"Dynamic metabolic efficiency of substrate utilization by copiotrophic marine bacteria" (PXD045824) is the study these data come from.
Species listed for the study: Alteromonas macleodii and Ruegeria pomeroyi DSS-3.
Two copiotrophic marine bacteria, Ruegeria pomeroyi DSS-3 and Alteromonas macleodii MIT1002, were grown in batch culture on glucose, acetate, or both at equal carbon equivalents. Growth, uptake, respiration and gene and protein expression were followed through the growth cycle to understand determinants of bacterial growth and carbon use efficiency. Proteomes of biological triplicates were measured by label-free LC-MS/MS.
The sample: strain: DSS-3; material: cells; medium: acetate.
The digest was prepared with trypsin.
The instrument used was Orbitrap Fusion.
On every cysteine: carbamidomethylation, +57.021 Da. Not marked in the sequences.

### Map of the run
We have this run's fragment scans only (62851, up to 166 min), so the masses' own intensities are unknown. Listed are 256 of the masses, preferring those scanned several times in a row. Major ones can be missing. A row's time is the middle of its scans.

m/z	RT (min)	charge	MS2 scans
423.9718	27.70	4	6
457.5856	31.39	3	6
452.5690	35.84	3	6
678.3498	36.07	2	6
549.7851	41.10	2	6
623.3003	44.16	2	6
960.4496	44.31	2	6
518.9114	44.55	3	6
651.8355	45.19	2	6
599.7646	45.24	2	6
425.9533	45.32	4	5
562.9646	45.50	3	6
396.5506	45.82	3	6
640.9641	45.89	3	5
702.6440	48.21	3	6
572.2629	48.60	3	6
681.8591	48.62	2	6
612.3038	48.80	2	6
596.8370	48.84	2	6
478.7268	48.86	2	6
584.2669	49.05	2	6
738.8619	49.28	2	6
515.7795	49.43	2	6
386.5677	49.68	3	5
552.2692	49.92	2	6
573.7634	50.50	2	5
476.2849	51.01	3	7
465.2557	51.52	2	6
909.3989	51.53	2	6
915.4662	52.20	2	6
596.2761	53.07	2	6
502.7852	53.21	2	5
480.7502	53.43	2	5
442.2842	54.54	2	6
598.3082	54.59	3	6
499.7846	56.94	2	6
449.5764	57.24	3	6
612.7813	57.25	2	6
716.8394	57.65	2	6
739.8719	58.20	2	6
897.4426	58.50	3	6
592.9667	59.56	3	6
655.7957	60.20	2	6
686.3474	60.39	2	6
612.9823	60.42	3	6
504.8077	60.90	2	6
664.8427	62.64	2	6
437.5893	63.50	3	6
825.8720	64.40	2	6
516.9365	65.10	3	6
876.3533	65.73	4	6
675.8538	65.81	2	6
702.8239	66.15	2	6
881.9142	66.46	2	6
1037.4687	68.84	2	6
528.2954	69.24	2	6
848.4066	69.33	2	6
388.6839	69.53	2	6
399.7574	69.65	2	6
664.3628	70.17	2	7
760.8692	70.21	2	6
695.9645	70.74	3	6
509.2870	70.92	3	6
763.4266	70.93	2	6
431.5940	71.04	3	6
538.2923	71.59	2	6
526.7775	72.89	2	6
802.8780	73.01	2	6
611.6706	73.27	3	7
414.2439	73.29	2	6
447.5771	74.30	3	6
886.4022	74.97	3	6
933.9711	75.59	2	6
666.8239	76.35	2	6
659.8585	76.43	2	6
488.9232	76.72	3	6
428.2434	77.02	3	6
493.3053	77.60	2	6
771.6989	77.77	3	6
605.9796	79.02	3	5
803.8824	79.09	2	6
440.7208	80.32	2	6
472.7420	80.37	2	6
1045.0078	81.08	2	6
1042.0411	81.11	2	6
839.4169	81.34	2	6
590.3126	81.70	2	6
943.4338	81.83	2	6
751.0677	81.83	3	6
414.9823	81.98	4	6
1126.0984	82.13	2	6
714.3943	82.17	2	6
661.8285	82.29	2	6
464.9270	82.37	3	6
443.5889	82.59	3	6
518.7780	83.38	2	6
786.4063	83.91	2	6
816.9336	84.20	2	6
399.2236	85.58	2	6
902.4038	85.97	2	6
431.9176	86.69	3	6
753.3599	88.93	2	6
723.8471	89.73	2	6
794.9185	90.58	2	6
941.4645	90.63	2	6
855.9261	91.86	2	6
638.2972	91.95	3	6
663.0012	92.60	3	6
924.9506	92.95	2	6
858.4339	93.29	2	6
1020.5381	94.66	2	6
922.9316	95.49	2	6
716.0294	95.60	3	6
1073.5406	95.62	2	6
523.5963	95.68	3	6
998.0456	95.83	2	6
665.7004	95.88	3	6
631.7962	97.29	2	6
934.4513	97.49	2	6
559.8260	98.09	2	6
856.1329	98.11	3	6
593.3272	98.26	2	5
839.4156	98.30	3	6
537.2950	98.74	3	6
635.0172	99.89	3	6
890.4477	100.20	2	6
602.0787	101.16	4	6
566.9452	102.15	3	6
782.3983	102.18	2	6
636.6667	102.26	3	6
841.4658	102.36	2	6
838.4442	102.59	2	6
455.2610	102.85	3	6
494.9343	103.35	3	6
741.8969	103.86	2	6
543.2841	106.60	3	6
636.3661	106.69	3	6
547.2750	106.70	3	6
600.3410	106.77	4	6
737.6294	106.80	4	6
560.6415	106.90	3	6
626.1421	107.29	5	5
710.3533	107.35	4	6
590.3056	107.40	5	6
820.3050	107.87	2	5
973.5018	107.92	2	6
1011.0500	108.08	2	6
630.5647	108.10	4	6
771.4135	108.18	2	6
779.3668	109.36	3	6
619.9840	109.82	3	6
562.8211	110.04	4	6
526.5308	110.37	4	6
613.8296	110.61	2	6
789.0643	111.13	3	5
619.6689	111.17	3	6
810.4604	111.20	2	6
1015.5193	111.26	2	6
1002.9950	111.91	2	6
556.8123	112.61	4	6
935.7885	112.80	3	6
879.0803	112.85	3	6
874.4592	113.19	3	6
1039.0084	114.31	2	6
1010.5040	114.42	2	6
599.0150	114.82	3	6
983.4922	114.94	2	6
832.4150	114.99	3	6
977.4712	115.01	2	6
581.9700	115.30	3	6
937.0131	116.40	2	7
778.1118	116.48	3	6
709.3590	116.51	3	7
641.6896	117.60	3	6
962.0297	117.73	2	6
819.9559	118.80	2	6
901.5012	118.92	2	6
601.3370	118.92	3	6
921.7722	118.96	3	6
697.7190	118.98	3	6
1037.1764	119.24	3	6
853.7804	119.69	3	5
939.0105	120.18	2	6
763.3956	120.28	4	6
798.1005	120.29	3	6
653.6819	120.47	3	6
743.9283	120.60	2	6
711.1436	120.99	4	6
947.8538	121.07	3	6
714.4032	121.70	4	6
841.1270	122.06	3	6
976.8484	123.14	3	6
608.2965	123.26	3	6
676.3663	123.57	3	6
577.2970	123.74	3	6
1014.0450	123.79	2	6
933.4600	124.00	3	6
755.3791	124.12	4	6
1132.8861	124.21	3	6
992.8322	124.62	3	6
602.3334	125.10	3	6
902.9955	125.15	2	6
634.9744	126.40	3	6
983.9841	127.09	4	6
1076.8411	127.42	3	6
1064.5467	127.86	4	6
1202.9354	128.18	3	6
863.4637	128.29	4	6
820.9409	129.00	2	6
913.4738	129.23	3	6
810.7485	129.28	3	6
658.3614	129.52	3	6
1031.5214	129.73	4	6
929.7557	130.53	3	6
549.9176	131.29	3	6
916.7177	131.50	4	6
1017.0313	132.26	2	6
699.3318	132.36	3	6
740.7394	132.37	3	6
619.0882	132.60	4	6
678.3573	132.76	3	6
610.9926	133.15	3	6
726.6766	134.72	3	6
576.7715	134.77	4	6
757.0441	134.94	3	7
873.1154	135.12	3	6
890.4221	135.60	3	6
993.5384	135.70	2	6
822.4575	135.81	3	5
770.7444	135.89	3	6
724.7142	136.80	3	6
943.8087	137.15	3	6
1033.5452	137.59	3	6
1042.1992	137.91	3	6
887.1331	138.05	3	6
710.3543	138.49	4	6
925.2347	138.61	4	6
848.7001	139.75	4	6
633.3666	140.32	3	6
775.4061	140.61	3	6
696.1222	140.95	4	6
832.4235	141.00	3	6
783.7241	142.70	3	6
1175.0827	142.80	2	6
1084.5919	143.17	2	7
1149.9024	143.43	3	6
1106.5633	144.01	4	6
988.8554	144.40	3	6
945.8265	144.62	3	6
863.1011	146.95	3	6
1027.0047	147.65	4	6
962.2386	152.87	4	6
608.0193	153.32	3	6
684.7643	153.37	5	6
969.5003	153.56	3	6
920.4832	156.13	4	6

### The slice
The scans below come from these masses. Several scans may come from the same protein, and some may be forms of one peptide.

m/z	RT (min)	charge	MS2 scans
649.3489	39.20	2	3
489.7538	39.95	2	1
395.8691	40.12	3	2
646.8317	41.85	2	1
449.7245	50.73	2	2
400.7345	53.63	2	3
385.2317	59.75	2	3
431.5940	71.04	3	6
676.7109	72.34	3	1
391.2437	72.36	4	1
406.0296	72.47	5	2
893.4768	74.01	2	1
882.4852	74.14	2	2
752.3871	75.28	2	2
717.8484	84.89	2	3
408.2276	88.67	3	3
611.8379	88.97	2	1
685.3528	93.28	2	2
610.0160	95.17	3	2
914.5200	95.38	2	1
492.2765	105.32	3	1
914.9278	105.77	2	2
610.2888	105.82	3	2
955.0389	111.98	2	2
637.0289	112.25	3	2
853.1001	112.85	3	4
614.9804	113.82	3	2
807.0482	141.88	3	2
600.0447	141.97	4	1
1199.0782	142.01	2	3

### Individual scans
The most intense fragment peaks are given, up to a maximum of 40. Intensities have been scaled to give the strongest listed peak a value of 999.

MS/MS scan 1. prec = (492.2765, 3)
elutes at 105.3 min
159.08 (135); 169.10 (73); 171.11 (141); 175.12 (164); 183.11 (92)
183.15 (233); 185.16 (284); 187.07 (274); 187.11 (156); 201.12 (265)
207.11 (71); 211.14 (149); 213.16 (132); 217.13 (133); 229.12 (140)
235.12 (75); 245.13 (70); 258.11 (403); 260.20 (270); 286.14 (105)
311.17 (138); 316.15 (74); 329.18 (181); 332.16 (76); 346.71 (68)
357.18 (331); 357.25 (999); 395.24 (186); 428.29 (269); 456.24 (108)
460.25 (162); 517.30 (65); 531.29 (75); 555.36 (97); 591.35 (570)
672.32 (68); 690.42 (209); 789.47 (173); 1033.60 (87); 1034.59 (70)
Candidate sequences: {"ADAVVTDLVYAPLK": "confident, 99%"}
Source protein: Shikimate dehydrogenase (NADP(+)) (aroE, Q5LLN1)
Marked peaks:
mz,ion
260.20,y2
357.25,y3
428.29,y4
591.35,y5
690.42,y6
187.07,b2
258.11,b3
357.18,b4
672.32,b7
159.08,a2
329.18,a4
169.10,int AP
171.11,int AV
183.11,int VT-H2O
183.15,int PL-CO
185.16,int LV-CO
201.12,int VT
211.14,int PL
213.16,int LV
229.12,int DL
286.14,int DAV
316.15,int VTD
332.16,int YAP

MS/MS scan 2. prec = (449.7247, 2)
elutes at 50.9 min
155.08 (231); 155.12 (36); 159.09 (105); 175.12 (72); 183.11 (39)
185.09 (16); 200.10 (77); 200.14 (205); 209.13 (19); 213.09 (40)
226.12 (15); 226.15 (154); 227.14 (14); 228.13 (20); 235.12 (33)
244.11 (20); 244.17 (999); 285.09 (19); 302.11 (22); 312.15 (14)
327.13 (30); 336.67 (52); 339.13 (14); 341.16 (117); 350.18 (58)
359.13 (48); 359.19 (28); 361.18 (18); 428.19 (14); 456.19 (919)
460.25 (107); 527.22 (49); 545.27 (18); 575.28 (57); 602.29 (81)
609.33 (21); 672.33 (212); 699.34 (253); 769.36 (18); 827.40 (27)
Candidate sequences: {"AGAPGWDPK": "confident, 99%"}
Source protein: Shikimate dehydrogenase (NADP(+)) (aroE, Q5LLN1)
Marked peaks:
mz,ion
244.17,y2
359.19,y3
545.27,y4
602.29,y5
699.34,y6
350.18,y6++
827.40,y8
200.10,b3
226.15,y2-H2O
227.14,y2-NH3
341.16,int PGW
359.13,int GWD
456.19,int PGWD
159.09,imm. W
Likely co-fragmented peptide: NIPDVADR (2+, m/z 450.23): y1 175.12, b2 228.13, y3 361.18, y4 460.25, y5 575.28, y6 672.33

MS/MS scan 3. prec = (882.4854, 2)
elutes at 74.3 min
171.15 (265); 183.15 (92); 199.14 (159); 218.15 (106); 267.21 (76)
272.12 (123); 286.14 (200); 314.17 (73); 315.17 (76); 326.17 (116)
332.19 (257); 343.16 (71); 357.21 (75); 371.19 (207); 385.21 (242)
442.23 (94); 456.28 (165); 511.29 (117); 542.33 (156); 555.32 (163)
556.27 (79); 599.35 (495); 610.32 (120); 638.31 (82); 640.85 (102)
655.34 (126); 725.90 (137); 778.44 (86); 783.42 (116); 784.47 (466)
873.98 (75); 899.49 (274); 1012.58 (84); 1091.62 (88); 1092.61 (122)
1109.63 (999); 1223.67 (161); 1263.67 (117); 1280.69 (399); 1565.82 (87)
Candidate sequences: {"VVDGLGNPIDGKGPINAK": "confident, 99%"}
Source protein: ATP synthase subunit alpha (atpA, Q5LNN9)
Marked peaks:
mz,ion
218.15,y2
332.19,y3
542.33,y5
599.35,y6
784.47,y8
899.49,y9
1012.58,y10
1109.63,y11
555.32,y11++
1223.67,y12
1280.69,y13
640.85,y13++
725.90,y15++
1565.82,y16
783.42,y16++
199.14,b2
314.17,b3
371.19,b4
655.34,b7
315.17,y3-NH3
1091.62,y11-H2O
1092.61,y11-NH3
1263.67,y13-NH3
638.31,b7-NH3
171.15,a2
873.98,precursor-NH3++
272.12,int VDG
286.14,int DGL
326.17,int PID
343.16,int DGLG
385.21,int VDGL

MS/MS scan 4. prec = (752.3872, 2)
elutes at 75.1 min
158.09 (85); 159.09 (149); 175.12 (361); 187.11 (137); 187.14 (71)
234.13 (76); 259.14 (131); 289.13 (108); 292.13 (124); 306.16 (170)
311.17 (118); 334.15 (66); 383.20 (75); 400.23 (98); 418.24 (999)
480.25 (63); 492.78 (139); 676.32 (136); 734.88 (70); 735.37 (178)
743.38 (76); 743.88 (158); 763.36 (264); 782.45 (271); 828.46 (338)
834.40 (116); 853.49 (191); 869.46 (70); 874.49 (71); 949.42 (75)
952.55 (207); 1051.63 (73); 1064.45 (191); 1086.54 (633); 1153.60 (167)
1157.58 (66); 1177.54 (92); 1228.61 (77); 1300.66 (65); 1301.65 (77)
Candidate sequences: {"WFGERPVVDAATR": "confident, 99%"}
Source protein: Shikimate dehydrogenase (NADP(+)) (aroE, Q5LLN1)
Marked peaks:
mz,ion
175.12,y1
418.24,y4
828.46,y8
492.78,y9++
334.15,b2
676.32,b5
1086.54,b9
1157.58,b10
1228.61,b11
158.09,y1-NH3
259.14,y2-NH3
400.23,y4-H2O
1153.60,y11-NH3
1300.66,y12-NH3
306.16,a2
743.38,precursor-H2O++
743.88,precursor-NH3++
383.20,int ERP
159.09,imm. W
Likely co-fragmented peptide: LGGTIDDAPGEAFDK (2+, m/z 753.36): y4 480.25, y7 763.36, y8 834.40, y9 949.42, y10 1064.45, y11 1177.54

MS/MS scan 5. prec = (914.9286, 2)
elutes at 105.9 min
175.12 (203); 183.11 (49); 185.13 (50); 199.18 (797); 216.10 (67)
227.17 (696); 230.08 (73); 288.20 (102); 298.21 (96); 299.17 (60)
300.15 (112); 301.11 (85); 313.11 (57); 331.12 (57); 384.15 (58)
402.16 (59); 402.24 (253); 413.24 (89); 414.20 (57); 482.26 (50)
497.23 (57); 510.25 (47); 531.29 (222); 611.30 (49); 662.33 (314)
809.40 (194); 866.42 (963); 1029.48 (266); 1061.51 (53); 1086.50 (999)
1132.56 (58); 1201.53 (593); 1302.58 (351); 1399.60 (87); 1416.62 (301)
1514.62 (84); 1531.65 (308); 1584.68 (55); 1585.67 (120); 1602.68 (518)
Candidate sequences: {"ILADNTDGYGFMENLR": "confident, 99%"}
Source protein: Shikimate dehydrogenase (NADP(+)) (aroE, Q5LLN1)
Marked peaks:
mz,ion
175.12,y1
288.20,y2
402.24,y3
531.29,y4
662.33,y5
809.40,y6
866.42,y7
1029.48,y8
1086.50,y9
1201.53,y10
1302.58,y11
1416.62,y12
1531.65,y13
1602.68,y14
227.17,b2
298.21,b3
413.24,b4
1399.60,y12-NH3
1514.62,y13-NH3
1584.68,y14-H2O
1585.67,y14-NH3
510.25,b5-NH3
611.30,b6-NH3
199.18,a2
185.13,int LA
216.10,int NT
230.08,int DN
300.15,int LAD
301.11,int ADN
313.11,int DNT-H2O
331.12,int DNT
414.20,int LADN

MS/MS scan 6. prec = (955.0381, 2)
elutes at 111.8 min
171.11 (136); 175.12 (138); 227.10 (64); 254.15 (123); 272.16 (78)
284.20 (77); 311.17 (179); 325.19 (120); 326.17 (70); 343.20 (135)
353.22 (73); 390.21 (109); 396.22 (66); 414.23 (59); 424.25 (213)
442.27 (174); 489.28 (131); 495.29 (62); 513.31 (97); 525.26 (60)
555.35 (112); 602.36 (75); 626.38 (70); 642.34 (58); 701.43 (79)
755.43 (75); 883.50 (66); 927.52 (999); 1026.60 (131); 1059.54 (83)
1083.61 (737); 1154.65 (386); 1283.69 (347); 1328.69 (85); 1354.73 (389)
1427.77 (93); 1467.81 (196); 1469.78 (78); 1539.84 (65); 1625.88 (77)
Candidate sequences: {"AVISALAEAGVPEVIVTNR": "confident, 99%"}
Source protein: Shikimate dehydrogenase (NADP(+)) (aroE, Q5LLN1)
Marked peaks:
mz,ion
175.12,y1
390.21,y3
489.28,y4
602.36,y5
701.43,y6
927.52,y8
1026.60,y9
1083.61,y10
1154.65,y11
1283.69,y12
1354.73,y13
1467.81,y14
1625.88,y16
171.11,b2
284.20,b3
442.27,b5
555.35,b6
626.38,b7
755.43,b8
353.22,b4-H2O
424.25,b5-H2O
227.10,int PE
254.15,int GVP
272.16,int ISA
325.19,int AGVP
326.17,int VPE
343.20,int SALA

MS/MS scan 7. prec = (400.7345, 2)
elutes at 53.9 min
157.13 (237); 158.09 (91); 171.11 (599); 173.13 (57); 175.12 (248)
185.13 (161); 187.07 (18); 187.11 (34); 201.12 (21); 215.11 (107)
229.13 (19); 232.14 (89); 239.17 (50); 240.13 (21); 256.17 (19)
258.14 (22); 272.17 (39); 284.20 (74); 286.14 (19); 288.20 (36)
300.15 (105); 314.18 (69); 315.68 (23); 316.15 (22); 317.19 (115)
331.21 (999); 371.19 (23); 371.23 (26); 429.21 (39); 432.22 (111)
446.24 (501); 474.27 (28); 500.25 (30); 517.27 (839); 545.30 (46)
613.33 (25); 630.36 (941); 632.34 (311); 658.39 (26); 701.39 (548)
Candidate sequences: {"VALADVGR": "confident, 99%"}
Source protein: ATP synthase subunit alpha (atpA, Q5LNN9)
Marked peaks:
mz,ion
175.12,y1
232.14,y2
331.21,y3
446.24,y4
517.27,y5
630.36,y6
315.68,y6++
701.39,y7
171.11,b2
284.20,b3
158.09,y1-NH3
215.11,y2-NH3
314.18,y3-NH3
429.21,y4-NH3
500.25,y5-NH3
613.33,y6-NH3
157.13,int AL-CO
185.13,int AL
187.07,int AD
256.17,int ALA
286.14,int ADV
300.15,int LAD
371.19,int ALAD
Likely co-fragmented peptide: GISLDAAR (2+, m/z 401.72): b3 258.14, y3 317.19, b4 371.23, y4 432.22, y5 545.30, y6 632.34

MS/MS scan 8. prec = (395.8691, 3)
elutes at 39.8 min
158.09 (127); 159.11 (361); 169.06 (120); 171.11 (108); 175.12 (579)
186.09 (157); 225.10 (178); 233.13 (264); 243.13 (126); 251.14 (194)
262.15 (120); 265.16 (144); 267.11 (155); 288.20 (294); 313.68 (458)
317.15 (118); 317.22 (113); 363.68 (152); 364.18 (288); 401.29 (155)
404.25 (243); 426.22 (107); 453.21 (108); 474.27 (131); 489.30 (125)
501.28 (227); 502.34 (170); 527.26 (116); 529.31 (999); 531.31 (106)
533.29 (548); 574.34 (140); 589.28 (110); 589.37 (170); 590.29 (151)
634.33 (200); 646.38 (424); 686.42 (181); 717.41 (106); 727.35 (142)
Candidate sequences: {"SVHEPM[+15.9949]ATGLK": "probable, 90%"}
Source protein: ATP synthase subunit alpha (atpA, Q5LNN9)
Marked peaks:
mz,ion
317.22,y3
159.11,y3++
489.30,y5
453.21,b4

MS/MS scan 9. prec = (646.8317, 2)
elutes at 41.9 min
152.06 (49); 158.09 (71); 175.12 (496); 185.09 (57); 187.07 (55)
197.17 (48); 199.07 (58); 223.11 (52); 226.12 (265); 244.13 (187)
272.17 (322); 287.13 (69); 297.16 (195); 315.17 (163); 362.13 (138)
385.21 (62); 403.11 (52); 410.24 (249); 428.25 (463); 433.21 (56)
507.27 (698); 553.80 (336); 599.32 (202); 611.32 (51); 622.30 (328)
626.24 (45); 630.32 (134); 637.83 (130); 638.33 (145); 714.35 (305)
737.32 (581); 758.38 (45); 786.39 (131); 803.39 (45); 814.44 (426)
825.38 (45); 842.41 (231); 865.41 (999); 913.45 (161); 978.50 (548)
Candidate sequences: {"ADKLKDDFGQR": "confident, 99%"}
Source protein: Shikimate dehydrogenase (NADP(+)) (aroE, Q5LLN1)
Marked peaks:
mz,ion
175.12,y1
507.27,y4
622.30,y5
737.32,y6
865.41,y7
433.21,y7++
978.50,y8
553.80,y9++
611.32,y10++
187.07,b2
315.17,b3
428.25,b4
786.39,b7
158.09,y1-NH3
297.16,b3-H2O
410.24,b4-H2O
637.83,precursor-H2O++
244.13,int DK
638.33,precursor-H2O++ isotope

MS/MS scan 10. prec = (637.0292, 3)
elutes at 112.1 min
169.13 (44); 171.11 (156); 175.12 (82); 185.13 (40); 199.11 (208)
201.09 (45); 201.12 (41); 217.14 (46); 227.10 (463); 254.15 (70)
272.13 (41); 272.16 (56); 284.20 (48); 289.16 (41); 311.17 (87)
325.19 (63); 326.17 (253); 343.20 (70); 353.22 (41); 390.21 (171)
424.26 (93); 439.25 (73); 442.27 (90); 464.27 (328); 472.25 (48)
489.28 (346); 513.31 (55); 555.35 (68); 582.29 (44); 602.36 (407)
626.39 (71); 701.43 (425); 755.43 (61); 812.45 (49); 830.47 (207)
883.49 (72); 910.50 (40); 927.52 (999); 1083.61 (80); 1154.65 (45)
Same neutral mass as scan 6, in a different charge state and at about the same time. Recurring here: that scan's y1, y3, y4, y5, y6, y8, y10 and y11.
Candidate sequences: {"AVISALAEAGVPEVIVTNR": "confident, 99%"}
Source protein: Shikimate dehydrogenase (NADP(+)) (aroE, Q5LLN1)
Marked peaks:
mz,ion
175.12,y1
289.16,y2
390.21,y3
489.28,y4
602.36,y5
701.43,y6
830.47,y7
927.52,y8
464.27,y8++
1083.61,y10
1154.65,y11
171.11,b2
284.20,b3
442.27,b5
555.35,b6
626.39,b7
755.43,b8
883.49,b10
812.45,y7-H2O
910.50,y8-NH3
353.22,b4-H2O
424.26,b5-H2O
185.13,int AL
199.11,int PE-CO
201.09,int AE
201.12,int IS
227.10,int PE
254.15,int GVP
272.16,int ISA
325.19,int AGVP
326.17,int VPE
343.20,int SALA
439.25,int PEVI

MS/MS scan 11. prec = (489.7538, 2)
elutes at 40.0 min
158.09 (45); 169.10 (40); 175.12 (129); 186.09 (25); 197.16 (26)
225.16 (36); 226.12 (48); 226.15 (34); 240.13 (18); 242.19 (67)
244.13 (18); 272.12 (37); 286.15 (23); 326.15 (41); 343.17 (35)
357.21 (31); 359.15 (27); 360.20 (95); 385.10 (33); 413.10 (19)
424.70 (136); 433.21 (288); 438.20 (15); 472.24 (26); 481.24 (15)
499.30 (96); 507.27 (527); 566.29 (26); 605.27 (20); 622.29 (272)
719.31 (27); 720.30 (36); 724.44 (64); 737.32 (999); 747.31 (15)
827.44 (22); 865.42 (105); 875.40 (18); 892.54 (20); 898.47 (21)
Compared with scan 9, the neutral mass is about 314.16 Da lighter. The peaks in common include scan 9's y1, y4, y5, y6, y7 and y7++. Moved by the same mass: scan 9's b7 to 472.24 (b4 here).
Candidate sequences: {"LKDDFGQR": "confident, 99%"}
Source protein: Shikimate dehydrogenase (NADP(+)) (aroE, Q5LLN1)
Marked peaks:
mz,ion
175.12,y1
360.20,y3
507.27,y4
622.29,y5
737.32,y6
865.42,y7
433.21,y7++
242.19,b2
357.21,b3
472.24,b4
158.09,y1-NH3
286.15,y2-NH3
343.17,y3-NH3
605.27,y5-NH3
719.31,y6-H2O
720.30,y6-NH3
424.70,y7-NH3++
225.16,b2-NH3
481.24,precursor-NH3++
186.09,int GQ
244.13,int KD
359.15,int KDD

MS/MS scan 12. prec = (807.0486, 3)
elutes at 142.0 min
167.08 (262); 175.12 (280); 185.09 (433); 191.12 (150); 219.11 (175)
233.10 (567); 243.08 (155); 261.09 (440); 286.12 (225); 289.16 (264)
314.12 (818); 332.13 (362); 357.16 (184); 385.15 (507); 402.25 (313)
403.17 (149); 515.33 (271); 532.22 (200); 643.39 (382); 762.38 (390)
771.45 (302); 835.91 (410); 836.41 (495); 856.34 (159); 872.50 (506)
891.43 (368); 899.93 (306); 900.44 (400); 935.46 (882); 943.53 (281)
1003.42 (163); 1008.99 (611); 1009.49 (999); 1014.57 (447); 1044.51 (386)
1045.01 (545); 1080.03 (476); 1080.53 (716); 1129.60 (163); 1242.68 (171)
Candidate sequences: {"EMAAFAQFGSDLDAATQQLLNR with a sodium ion in place of a proton (+21.982 Da); the site is not settled": "probable, 90%"}
Source protein: ATP synthase subunit alpha (atpA, Q5LNN9)
Marked peaks:
mz,ion
175.12,y1
289.16,y2
402.25,y3
515.33,y4
643.39,y5
771.45,y6
872.50,y7
943.53,y8
1014.57,y9
1129.60,y10
1242.68,y11
762.38,y14++
835.91,y15++
899.93,y16++
935.46,y17++
1008.99,y18++
1044.51,y19++
1080.03,y20++
261.09,b2
332.13,b3
403.17,b4
891.43,y16-NH3++
243.08,b2-H2O
314.12,b3-H2O
385.15,b4-H2O
532.22,b5-H2O
233.10,a2
191.12,int AF-CO
219.11,int AF
836.41,y15++ isotope
900.44,y16++ isotope
1009.49,y18++ isotope
1045.01,y19++ isotope
1080.53,y20++ isotope

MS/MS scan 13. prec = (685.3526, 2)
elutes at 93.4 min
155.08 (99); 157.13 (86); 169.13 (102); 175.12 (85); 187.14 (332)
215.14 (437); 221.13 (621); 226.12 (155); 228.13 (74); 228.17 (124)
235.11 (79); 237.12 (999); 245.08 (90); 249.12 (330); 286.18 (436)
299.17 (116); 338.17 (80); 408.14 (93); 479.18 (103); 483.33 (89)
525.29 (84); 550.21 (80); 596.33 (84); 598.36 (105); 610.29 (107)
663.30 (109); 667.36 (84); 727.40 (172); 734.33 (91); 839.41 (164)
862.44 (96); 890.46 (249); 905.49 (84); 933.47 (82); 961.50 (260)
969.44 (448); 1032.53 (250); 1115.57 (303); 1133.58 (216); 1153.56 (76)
Candidate sequences: {"VKAALDEYAATFA": "confident, 99%"}
Source protein: ATP synthase subunit alpha (atpA, Q5LNN9)
Marked peaks:
mz,ion
237.12,y2
338.17,y3
228.17,b2
483.33,b5
598.36,b6
727.40,b7
890.46,b8
961.50,b9
1032.53,b10
1133.58,b11
1115.57,b11-H2O
408.14,int DEY
479.18,int DEYA
Likely co-fragmented peptide: IAPVMDSEFDLGDAAAAHAR (3+, m/z 686.33): y1 175.12, y5 525.29, y6 596.33, y7 667.36, y9 839.41

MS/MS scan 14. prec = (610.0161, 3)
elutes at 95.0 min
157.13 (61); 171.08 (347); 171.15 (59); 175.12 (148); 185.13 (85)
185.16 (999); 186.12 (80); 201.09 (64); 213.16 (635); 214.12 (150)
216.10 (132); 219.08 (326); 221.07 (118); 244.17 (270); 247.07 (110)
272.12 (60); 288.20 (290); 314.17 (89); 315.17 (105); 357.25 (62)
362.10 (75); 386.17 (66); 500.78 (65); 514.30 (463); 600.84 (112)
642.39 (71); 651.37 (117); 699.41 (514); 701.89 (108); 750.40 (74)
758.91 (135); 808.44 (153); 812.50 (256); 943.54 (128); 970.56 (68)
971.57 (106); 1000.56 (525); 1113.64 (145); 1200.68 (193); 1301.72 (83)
Candidate sequences: {"LVVNTTSLGMIGKPELR": "confident, 99%"}
Source protein: Shikimate dehydrogenase (NADP(+)) (aroE, Q5LLN1)
Marked peaks:
mz,ion
175.12,y1
288.20,y2
514.30,y4
642.39,y5
699.41,y6
812.50,y7
943.54,y8
1000.56,y9
500.78,y9++
1113.64,y10
1200.68,y11
600.84,y11++
1301.72,y12
651.37,y12++
701.89,y13++
758.91,y14++
808.44,y15++
213.16,b2
750.40,y14-NH3++
185.16,a2
186.12,int GK
214.12,int VN
216.10,int NT
315.17,int VNT

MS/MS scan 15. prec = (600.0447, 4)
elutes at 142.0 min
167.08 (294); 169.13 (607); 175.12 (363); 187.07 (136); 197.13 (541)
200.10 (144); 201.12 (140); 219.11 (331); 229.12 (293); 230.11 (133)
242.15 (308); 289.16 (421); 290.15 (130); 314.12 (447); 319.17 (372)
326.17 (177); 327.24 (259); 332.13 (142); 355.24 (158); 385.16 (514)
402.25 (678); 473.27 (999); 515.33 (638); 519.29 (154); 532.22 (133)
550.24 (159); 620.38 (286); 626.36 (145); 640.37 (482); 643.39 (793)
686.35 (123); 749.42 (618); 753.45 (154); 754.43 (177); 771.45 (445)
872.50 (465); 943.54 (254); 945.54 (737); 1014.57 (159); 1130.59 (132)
Compared with scan 12, the neutral mass is about 21.97 Da lighter. The peaks in common include scan 12's y2, y3, y4, y5, y6, y7, y8 and y9.
Candidate sequences: {"EMAAFAQFGSDLDAATQQLLNR": "confident, 99%"}
Source protein: ATP synthase subunit alpha (atpA, Q5LNN9)
Marked peaks:
mz,ion
175.12,y1
289.16,y2
402.25,y3
515.33,y4
643.39,y5
771.45,y6
872.50,y7
943.54,y8
1014.57,y9
332.13,b3
550.24,b5
626.36,y5-NH3
754.43,y6-NH3
314.12,b3-H2O
385.16,b4-H2O
532.22,b5-H2O
187.07,int DA
200.10,int AQ
201.12,int DL-CO
219.11,int AF
229.12,int DL
230.11,int TQ
242.15,int QL
290.15,int AAF
355.24,int QLL

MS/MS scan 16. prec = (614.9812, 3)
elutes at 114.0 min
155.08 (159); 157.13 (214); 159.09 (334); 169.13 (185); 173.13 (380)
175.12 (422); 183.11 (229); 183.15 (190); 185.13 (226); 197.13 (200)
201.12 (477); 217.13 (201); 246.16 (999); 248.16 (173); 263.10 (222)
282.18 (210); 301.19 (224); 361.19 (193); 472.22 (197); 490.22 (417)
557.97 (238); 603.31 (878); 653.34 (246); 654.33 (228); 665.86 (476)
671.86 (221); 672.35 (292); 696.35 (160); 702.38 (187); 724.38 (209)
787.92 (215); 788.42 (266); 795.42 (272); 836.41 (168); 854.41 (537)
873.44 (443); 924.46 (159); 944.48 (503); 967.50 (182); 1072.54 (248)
Candidate sequences: {"VTVADWVQAGNVIEDAR": "confident, 99%"}
Source protein: Shikimate dehydrogenase (NADP(+)) (aroE, Q5LLN1)
Marked peaks:
mz,ion
175.12,y1
246.16,y2
361.19,y3
490.22,y4
603.31,y5
702.38,y6
873.44,y8
944.48,y9
1072.54,y10
201.12,b2
472.22,y4-H2O
183.11,b2-H2O
282.18,b3-H2O
654.33,b6-H2O
173.13,a2
159.09,imm. W

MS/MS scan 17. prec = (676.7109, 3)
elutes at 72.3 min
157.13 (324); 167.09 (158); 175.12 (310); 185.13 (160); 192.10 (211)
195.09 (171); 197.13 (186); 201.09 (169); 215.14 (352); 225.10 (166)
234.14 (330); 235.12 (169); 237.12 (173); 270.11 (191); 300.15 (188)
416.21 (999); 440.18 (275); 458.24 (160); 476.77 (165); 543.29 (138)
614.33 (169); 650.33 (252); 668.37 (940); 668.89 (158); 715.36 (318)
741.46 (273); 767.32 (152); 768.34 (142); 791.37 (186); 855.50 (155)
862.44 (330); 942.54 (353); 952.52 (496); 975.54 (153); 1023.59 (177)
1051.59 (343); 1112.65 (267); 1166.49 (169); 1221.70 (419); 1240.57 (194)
Candidate sequences: {"TENRIPLAGVIGHPISHSK as its M+2 isotope": "probable, 90%"}
Source protein: Shikimate dehydrogenase (NADP(+)) (aroE, Q5LLN1)
Marked peaks:
mz,ion
234.14,y2
458.24,y4
668.37,y6
975.54,y9
614.33,b5
952.52,b9
476.77,b9++
1051.59,b10
1221.70,b12
1023.59,a10

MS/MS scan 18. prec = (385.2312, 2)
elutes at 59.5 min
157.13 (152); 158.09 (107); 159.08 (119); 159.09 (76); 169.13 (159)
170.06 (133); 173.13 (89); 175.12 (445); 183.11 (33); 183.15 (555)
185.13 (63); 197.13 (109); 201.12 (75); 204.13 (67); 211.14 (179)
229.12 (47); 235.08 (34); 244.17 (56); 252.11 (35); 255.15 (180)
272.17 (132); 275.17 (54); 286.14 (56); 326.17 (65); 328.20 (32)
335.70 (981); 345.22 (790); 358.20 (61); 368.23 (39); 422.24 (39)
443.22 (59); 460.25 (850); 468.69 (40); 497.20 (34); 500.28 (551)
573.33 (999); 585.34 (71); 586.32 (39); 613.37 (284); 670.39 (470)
Candidate sequences: {"VPLDGLR": "confident, 99%"}
Source protein: Shikimate dehydrogenase (NADP(+)) (aroE, Q5LLN1)
Marked peaks:
mz,ion
175.12,y1
345.22,y3
460.25,y4
573.33,y5
670.39,y6
335.70,y6++
197.13,b2
158.09,y1-NH3
328.20,y3-NH3
443.22,y4-NH3
169.13,a2
183.15,int PL-CO
201.12,int LD-CO
211.14,int PL
229.12,int LD
286.14,int LDG
326.17,int PLD

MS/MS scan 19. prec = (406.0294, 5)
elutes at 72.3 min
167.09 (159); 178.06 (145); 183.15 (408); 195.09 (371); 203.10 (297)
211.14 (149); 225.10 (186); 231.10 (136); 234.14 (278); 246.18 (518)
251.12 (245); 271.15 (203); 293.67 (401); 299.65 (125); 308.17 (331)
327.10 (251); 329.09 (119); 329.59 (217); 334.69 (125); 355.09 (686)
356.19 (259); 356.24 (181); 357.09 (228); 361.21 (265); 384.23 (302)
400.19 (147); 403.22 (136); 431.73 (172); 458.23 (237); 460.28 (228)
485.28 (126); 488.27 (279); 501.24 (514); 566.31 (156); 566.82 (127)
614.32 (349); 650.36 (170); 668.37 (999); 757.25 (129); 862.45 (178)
Candidate sequences: {"TENRIPLAGVIGHPISHSK": "confident, 99%"}
Source protein: Shikimate dehydrogenase (NADP(+)) (aroE, Q5LLN1)
Marked peaks:
mz,ion
234.14,y2
458.23,y4
668.37,y6
334.69,y6++
403.22,y7++
862.45,y8
431.73,y8++
488.27,y9++
231.10,b2
501.24,b4
251.12,b4++
614.32,b5
356.19,b6++
650.36,y6-H2O
203.10,a2
167.09,int GH-CO
183.15,int IP-CO
195.09,int GH
211.14,int IP
225.10,int SH
271.15,int NR
308.17,int IGH
384.23,int NRI
400.19,int ENR

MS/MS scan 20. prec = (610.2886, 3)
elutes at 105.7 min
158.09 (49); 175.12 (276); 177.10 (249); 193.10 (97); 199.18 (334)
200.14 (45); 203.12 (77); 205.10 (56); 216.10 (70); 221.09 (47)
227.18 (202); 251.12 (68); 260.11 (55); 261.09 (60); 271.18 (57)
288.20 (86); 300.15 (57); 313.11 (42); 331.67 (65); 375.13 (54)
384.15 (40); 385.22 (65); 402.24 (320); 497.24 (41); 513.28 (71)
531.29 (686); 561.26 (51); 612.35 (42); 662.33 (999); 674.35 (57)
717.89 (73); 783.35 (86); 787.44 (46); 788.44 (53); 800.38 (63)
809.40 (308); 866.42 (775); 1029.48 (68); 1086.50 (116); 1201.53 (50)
Same neutral mass as scan 5, in a different charge state and at about the same time. Recurring here: scan 5's y3, y4, y5, y6, y7, y8, y9 and y10.
Candidate sequences: {"ILADNTDGYGFMENLR": "confident, 99%"}
Source protein: Shikimate dehydrogenase (NADP(+)) (aroE, Q5LLN1)
Marked peaks:
mz,ion
175.12,y1
288.20,y2
402.24,y3
531.29,y4
662.33,y5
331.67,y5++
809.40,y6
866.42,y7
1029.48,y8
1086.50,y9
1201.53,y10
227.18,b2
800.38,b8
158.09,y1-NH3
271.18,y2-NH3
385.22,y3-NH3
513.28,y4-H2O
783.35,b8-NH3
199.18,a2
177.10,int GF-CO
193.10,int GY-CO
205.10,int GF
216.10,int NT
221.09,int GY
261.09,int ME
300.15,int LAD
375.13,int MEN

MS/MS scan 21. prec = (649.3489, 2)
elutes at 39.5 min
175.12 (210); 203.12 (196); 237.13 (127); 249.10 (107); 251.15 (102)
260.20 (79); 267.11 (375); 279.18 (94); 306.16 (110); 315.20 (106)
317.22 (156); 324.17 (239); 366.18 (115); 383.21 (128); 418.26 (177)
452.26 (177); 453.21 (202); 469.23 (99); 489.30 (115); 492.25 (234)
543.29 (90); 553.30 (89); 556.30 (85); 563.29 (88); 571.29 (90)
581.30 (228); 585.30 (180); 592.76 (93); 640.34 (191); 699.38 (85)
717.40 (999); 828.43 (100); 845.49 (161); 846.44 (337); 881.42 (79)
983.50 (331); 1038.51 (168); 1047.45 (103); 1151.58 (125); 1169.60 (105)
Candidate sequences: {"KSVHEPMATGLK": "confident, 99%"}
Source protein: ATP synthase subunit alpha (atpA, Q5LNN9)
Marked peaks:
mz,ion
260.20,y2
317.22,y3
418.26,y4
489.30,y5
717.40,y7
846.44,y8
983.50,y9
492.25,y9++
1169.60,y11
585.30,y11++
315.20,b3
452.26,b4
581.30,b5
1038.51,b10
1151.58,b11
699.38,y7-H2O
828.43,y8-H2O
563.29,b5-H2O
640.34,precursor-H2O++
237.13,int VH
249.10,int HE-H2O
267.11,int HE
306.16,int SVH-H2O
324.17,int SVH
366.18,int VHE
453.21,int SVHE
571.29,int PMATGL

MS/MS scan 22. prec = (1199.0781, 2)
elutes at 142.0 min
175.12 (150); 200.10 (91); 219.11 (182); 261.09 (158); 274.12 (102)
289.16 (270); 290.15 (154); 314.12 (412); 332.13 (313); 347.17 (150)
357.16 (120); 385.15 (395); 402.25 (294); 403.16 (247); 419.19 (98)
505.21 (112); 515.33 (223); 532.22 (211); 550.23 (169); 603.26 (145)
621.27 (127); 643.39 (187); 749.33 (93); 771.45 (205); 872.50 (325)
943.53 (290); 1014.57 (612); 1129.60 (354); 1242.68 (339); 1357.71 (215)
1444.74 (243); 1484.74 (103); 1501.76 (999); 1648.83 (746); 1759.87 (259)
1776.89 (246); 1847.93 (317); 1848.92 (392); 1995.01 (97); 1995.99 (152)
Same neutral mass as scan 15, at another charge and at about the same time. The peaks in common include scan 15's y2, y3, y4, y5, y6, y7, y8 and y9.
Candidate sequences: {"EMAAFAQFGSDLDAATQQLLNR": "confident, 99%"}
Source protein: ATP synthase subunit alpha (atpA, Q5LNN9)
Marked peaks:
mz,ion
175.12,y1
289.16,y2
402.25,y3
515.33,y4
643.39,y5
771.45,y6
872.50,y7
943.53,y8
1014.57,y9
1129.60,y10
1242.68,y11
1357.71,y12
1444.74,y13
1501.76,y14
1648.83,y15
1776.89,y16
1847.93,y17
1995.01,y18
261.09,b2
332.13,b3
403.16,b4
550.23,b5
621.27,b6
749.33,b7
1484.74,y14-NH3
1759.87,y16-NH3
314.12,b3-H2O
385.15,b4-H2O
532.22,b5-H2O
603.26,b6-H2O
200.10,int AQ
219.11,int AF
274.12,int MAA
290.15,int AAF
347.17,int FAQ
1848.92,y17 isotope

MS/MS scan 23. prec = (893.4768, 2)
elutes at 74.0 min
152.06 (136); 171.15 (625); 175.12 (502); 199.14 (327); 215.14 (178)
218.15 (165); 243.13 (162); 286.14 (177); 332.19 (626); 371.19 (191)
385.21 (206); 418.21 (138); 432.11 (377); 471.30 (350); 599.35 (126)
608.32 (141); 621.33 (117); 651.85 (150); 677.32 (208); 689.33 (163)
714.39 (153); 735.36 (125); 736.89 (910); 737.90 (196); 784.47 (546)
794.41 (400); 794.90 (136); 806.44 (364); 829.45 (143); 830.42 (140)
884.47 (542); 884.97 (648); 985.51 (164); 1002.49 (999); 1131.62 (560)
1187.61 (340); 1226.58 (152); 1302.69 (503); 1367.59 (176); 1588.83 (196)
Relative to scan 3, this peptide measures about 21.98 Da heavier. The peaks in common include scan 3's b2, b4, y2, y3, y6 and y8. Moved by the same mass, divided by the ion's charge: scan 3's y11 to 1131.62, y13 to 1302.69, y13++ to 651.85, y15++ to 736.89, y16++ to 794.41.
Candidate sequences: {"VVDGLGNPIDGKGPINAK and a sodium ion in place of a proton (+21.982 Da), position not fixed by the fragments": "probable, 90%"}
Source protein: ATP synthase subunit alpha (atpA, Q5LNN9)
Marked peaks:
mz,ion
218.15,y2
332.19,y3
599.35,y6
784.47,y8
1131.62,y11
1302.69,y13
651.85,y13++
736.89,y15++
794.41,y16++
199.14,b2
371.19,b4
1002.49,b10
1187.61,b12
735.36,b8-NH3
171.15,a2
884.47,precursor-H2O++
884.97,precursor-NH3++
286.14,int DGL
385.21,int VDGL

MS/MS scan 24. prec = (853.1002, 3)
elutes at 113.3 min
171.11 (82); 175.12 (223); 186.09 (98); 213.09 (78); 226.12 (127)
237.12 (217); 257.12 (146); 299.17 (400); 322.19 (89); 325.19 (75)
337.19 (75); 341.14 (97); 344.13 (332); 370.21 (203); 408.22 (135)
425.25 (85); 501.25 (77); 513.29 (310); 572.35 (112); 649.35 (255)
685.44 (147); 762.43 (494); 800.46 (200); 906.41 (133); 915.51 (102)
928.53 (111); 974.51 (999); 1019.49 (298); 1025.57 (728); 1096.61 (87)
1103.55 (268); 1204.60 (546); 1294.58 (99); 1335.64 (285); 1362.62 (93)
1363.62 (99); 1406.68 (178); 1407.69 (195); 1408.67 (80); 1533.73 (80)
Candidate sequences: {"TYGINGHYIPMDVAPQDLAQVVR": "probable, 90%"}
Source protein: Shikimate dehydrogenase (NADP(+)) (aroE, Q5LLN1)
Marked peaks:
mz,ion
175.12,y1
572.35,y5
685.44,y6
800.46,y7
928.53,y8
1025.57,y9
513.29,y9++
1096.61,y10
906.41,b8
1019.49,b9
1362.62,b12
501.25,b9-H2O++
237.12,a2
341.14,int PQD
344.13,int PMD
1363.62,b12 isotope
Likely co-fragmented peptide: LGQAMTEPDLPMVFR (2+, m/z 852.92): b2 171.11, b3 299.17, y2 322.19, b4 370.21, y5 649.35, y6 762.43, y8 974.51, y9 1103.55, y10 1204.60, y11 1335.64, y12 1406.68

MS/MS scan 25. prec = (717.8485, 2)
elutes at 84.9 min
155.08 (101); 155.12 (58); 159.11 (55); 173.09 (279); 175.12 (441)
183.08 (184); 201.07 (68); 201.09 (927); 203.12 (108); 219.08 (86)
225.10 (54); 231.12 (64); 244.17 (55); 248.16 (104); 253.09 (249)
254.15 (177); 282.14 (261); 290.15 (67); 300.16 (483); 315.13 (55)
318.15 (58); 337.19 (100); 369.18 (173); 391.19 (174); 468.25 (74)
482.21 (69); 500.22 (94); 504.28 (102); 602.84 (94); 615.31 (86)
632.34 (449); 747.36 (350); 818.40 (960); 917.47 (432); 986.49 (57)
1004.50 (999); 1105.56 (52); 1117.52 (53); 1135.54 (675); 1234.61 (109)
Candidate sequences: {"EAVMSVADQITDR": "confident, 99%"}
Source protein: Shikimate dehydrogenase (NADP(+)) (aroE, Q5LLN1)
Marked peaks:
mz,ion
175.12,y1
290.15,y2
391.19,y3
504.28,y4
632.34,y5
747.36,y6
818.40,y7
917.47,y8
1004.50,y9
1135.54,y10
1234.61,y11
201.09,b2
300.16,b3
615.31,y5-NH3
986.49,y9-H2O
1117.52,y10-H2O
183.08,b2-H2O
282.14,b3-H2O
500.22,b5-H2O
173.09,a2
201.07,int MS-H2O
203.12,int VM-CO
219.08,int MS
231.12,int VM
315.13,int ADQ
318.15,int VMS

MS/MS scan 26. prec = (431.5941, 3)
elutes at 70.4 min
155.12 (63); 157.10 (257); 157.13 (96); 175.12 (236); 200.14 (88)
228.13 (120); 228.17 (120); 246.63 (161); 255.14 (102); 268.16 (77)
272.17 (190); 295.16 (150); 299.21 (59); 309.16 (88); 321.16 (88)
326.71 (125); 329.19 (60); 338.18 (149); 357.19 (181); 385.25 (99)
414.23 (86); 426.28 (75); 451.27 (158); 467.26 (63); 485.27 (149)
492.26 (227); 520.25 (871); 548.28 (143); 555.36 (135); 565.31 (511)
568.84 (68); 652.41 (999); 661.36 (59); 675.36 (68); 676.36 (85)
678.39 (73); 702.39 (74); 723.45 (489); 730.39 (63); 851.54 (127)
Candidate sequences: {"GVADVKAPGIIPR": "confident, 99%"}
Source protein: ATP synthase subunit alpha (atpA, Q5LNN9)
Marked peaks:
mz,ion
175.12,y1
272.17,y2
385.25,y3
555.36,y5
652.41,y6
326.71,y6++
723.45,y7
851.54,y8
426.28,y8++
568.84,y11++
157.10,b2
228.13,b3
255.14,y2-NH3
200.14,a3
228.17,int VK
268.16,int PGI
299.21,int VKA
414.23,int ADVK
Likely co-fragmented peptide: AREYPLNLYR (3+, m/z 432.23): y2 338.18, b3 357.19, y3 451.27, b4 520.25, y4 565.31, y5 678.39, b6 730.39

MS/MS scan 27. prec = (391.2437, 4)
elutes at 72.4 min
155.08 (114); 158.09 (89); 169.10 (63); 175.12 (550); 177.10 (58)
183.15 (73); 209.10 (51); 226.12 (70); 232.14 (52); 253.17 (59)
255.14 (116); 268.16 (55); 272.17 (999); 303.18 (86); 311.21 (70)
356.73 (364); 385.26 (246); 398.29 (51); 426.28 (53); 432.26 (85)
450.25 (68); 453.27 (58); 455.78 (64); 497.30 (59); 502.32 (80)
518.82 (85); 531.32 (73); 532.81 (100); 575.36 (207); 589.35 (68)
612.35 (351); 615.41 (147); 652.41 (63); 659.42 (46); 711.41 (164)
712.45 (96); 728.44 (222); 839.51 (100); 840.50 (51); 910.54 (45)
Compared with scan 26, the neutral mass is about 269.19 Da heavier. Shared peaks include that scan's y1, y2, y3 and y6. Moved by the same mass: scan 26's b2 to 426.28 (b4 here).
Candidate sequences: {"LRGVADVKAPGIIPR": "confident, 99%"}
Source protein: ATP synthase subunit alpha (atpA, Q5LNN9)
Marked peaks:
mz,ion
175.12,y1
272.17,y2
385.26,y3
652.41,y6
426.28,b4
612.35,b6
711.41,b7
839.51,b8
910.54,b9
455.78,b9++
532.81,b11++
589.35,b12++
158.09,y1-NH3
255.14,y2-NH3
253.17,b2-NH3
398.29,a4
155.08,int PG
169.10,int AP
226.12,int APG
268.16,int PGI
Likely co-fragmented peptide: HALGAMGFDKVTGVR (4+, m/z 390.46): b2 209.10, y4 432.26, b5 450.25, y5 531.32, y6 659.42

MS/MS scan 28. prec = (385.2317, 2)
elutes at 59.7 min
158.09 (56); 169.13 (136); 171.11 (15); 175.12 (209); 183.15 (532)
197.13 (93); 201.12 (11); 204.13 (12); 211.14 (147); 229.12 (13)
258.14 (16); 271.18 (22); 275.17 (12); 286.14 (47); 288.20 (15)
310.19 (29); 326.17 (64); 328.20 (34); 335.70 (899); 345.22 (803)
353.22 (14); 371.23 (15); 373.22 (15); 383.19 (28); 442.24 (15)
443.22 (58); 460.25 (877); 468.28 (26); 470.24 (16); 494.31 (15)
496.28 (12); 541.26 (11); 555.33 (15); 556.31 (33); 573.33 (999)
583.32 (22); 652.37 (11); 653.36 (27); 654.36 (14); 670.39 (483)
The same precursor as scan 18 and at about the same time. Shared peaks include scan 18's b2, y1, y3, y4, y5, y6 and y6++.
Candidate sequences: {"VPLDGLR": "confident, 99%"}
Source protein: Shikimate dehydrogenase (NADP(+)) (aroE, Q5LLN1)
Marked peaks:
mz,ion
175.12,y1
288.20,y2
345.22,y3
460.25,y4
573.33,y5
670.39,y6
335.70,y6++
197.13,b2
158.09,y1-NH3
271.18,y2-NH3
328.20,y3-NH3
442.24,y4-H2O
443.22,y4-NH3
555.33,y5-H2O
556.31,y5-NH3
652.37,y6-H2O
653.36,y6-NH3
169.13,a2
171.11,int GL
183.15,int PL-CO
201.12,int LD-CO
211.14,int PL
229.12,int LD
286.14,int LDG
326.17,int PLD
383.19,int PLDG
496.28,int PLDGL

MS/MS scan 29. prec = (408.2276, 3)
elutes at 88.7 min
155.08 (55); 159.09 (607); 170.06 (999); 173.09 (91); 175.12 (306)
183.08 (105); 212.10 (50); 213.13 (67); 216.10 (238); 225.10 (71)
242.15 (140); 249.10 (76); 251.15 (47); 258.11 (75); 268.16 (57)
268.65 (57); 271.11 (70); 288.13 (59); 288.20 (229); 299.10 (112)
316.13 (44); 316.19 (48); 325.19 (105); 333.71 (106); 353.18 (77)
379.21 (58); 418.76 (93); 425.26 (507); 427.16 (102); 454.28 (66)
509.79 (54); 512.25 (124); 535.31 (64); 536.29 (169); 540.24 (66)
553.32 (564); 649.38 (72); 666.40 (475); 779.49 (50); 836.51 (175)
Candidate sequences: {"WEAGLLQHLR": "confident, 99%"}
Source protein: ATP synthase subunit alpha (atpA, Q5LNN9)
Marked peaks:
mz,ion
175.12,y1
288.20,y2
425.26,y3
213.13,y3++
553.32,y4
666.40,y5
333.71,y5++
779.49,y6
836.51,y7
418.76,y7++
454.28,y8++
316.13,b2
535.31,y4-H2O
536.29,y4-NH3
268.65,y4-NH3++
649.38,y5-NH3
509.79,y9-H2O++
288.13,a2
242.15,int LQ
251.15,int HL
258.11,int EAG
379.21,int LQH
159.09,imm. W

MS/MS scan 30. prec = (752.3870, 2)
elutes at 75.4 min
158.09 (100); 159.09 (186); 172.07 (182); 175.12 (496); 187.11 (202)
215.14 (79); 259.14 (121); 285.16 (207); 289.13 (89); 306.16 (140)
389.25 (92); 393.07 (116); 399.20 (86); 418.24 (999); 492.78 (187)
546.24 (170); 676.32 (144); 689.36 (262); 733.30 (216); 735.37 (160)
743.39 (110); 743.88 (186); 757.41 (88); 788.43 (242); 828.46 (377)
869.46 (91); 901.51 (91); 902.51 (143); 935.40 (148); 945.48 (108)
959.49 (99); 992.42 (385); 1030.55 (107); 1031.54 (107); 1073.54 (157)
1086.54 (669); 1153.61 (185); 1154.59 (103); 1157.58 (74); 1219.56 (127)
The same precursor as scan 4 and at about the same time. Shared peaks include scan 4's b5, b9, b10, y1, y4, y8 and y9++.
Candidate sequences: {"WFGERPVVDAATR": "probable, 90%"}
Source protein: Shikimate dehydrogenase (NADP(+)) (aroE, Q5LLN1)
Marked peaks:
mz,ion
175.12,y1
418.24,y4
828.46,y8
492.78,y9++
676.32,b5
1086.54,b9
1157.58,b10
158.09,y1-NH3
259.14,y2-NH3
1153.61,y11-NH3
306.16,a2
743.39,precursor-H2O++
743.88,precursor-NH3++
159.09,imm. W
Likely co-fragmented peptide: LGNGEEIVGQDLTR (2+, m/z 750.88): b3 285.16, y3 389.25, y6 689.36, y7 788.43, y8 901.51, y9 1030.55

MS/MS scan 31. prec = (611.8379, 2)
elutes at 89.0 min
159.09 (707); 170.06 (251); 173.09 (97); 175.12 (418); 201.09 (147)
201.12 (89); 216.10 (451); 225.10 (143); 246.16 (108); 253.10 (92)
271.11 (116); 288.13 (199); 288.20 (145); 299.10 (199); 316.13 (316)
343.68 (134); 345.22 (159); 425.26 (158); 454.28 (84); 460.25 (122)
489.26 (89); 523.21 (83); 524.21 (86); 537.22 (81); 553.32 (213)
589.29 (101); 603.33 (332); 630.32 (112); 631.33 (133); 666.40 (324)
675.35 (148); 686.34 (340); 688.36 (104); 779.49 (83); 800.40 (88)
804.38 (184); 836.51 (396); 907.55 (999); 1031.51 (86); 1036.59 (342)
Same neutral mass as scan 29, at another charge and at about the same time. Recurring here: scan 29's y1, y2, y3, y4, y5, y6, y7 and y8++.
Candidate sequences: {"WEAGLLQHLR": "confident, 99%"}
Source protein: ATP synthase subunit alpha (atpA, Q5LNN9)
Marked peaks:
mz,ion
175.12,y1
288.20,y2
425.26,y3
553.32,y4
666.40,y5
779.49,y6
836.51,y7
907.55,y8
454.28,y8++
1036.59,y9
316.13,b2
288.13,a2
603.33,precursor-NH3++
173.09,int EA-CO
201.09,int EA
159.09,imm. W

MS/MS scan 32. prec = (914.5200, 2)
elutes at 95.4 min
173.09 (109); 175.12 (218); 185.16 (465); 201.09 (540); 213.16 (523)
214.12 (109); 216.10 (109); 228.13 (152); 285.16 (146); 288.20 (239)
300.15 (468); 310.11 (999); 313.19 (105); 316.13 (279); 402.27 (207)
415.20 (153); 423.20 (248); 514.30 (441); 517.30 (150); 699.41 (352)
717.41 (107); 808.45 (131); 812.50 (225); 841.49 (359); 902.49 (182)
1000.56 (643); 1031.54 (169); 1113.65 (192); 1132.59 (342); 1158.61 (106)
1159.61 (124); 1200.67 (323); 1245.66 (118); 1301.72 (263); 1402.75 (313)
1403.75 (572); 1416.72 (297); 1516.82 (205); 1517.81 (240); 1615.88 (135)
The same neutral mass as scan 14, at another charge and at about the same time. The peaks in common include scan 14's y4, y6, y7, y9, y10, y11, y12 and y15++.
Candidate sequences: {"LVVNTTSLGMIGKPELR": "confident, 99%"}
Source protein: Shikimate dehydrogenase (NADP(+)) (aroE, Q5LLN1)
Marked peaks:
mz,ion
175.12,y1
288.20,y2
514.30,y4
699.41,y6
812.50,y7
1000.56,y9
1113.65,y10
1200.67,y11
1301.72,y12
1516.82,y14
1615.88,y15
808.45,y15++
213.16,b2
185.16,a2
214.12,int VN
216.10,int NT
313.19,int VVN
1517.81,y14 isotope

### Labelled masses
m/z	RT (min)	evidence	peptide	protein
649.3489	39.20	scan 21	KSVHEPMATGLK	atpA
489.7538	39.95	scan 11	LKDDFGQR	aroE
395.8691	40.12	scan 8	SVHEPM[+15.9949]ATGLK	atpA
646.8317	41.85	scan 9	ADKLKDDFGQR	aroE
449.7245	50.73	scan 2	AGAPGWDPK	aroE
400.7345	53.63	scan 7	VALADVGR	atpA
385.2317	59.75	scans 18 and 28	VPLDGLR	aroE
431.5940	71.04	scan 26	GVADVKAPGIIPR	atpA
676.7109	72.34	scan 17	TENRIPLAGVIGHPISHSK as its M+2 isotope	aroE
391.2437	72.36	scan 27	LRGVADVKAPGIIPR	atpA
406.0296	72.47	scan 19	TENRIPLAGVIGHPISHSK	aroE
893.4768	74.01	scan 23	VVDGLGNPIDGKGPINAK plus a sodium ion in place of a proton (+21.982 Da), site not determined	atpA
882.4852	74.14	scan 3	VVDGLGNPIDGKGPINAK	atpA
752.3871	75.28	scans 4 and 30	WFGERPVVDAATR	aroE
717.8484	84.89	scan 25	EAVMSVADQITDR	aroE
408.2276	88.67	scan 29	WEAGLLQHLR	atpA
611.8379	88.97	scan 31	WEAGLLQHLR	atpA
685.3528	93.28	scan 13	VKAALDEYAATFA	atpA
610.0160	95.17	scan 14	LVVNTTSLGMIGKPELR	aroE
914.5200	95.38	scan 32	LVVNTTSLGMIGKPELR	aroE
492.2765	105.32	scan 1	ADAVVTDLVYAPLK	aroE
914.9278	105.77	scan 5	ILADNTDGYGFMENLR	aroE
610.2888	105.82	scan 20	ILADNTDGYGFMENLR	aroE
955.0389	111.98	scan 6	AVISALAEAGVPEVIVTNR	aroE
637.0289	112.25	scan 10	AVISALAEAGVPEVIVTNR	aroE
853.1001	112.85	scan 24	TYGINGHYIPMDVAPQDLAQVVR	aroE
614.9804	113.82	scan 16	VTVADWVQAGNVIEDAR	aroE
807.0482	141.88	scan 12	EMAAFAQFGSDLDAATQQLLNR + a sodium ion in place of a proton (+21.982 Da) (site open)	atpA
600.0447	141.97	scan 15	EMAAFAQFGSDLDAATQQLLNR	atpA
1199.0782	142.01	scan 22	EMAAFAQFGSDLDAATQQLLNR	atpA

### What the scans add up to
- Scans 1, 2, 4, 5, 6, 9, 10, 11, 14, 16, 17, 18, 19, 20, 24, 25, 28, 30 and 32: 13 peptides of Shikimate dehydrogenase (NADP(+)) (aroE, Q5LLN1). These scans cover residues 2-20, 31-53, 71-83, 101-125, 140-158, 163-228 and 260-272 of its 277 residues.
- Scans 3, 7, 8, 12, 13, 15, 21, 22, 23, 26, 27, 29 and 31: 9 peptides of ATP synthase subunit alpha (atpA, Q5LNN9). These scans cover residues 107-151, 401-422, 458-475 and 500-512 of its 512 residues.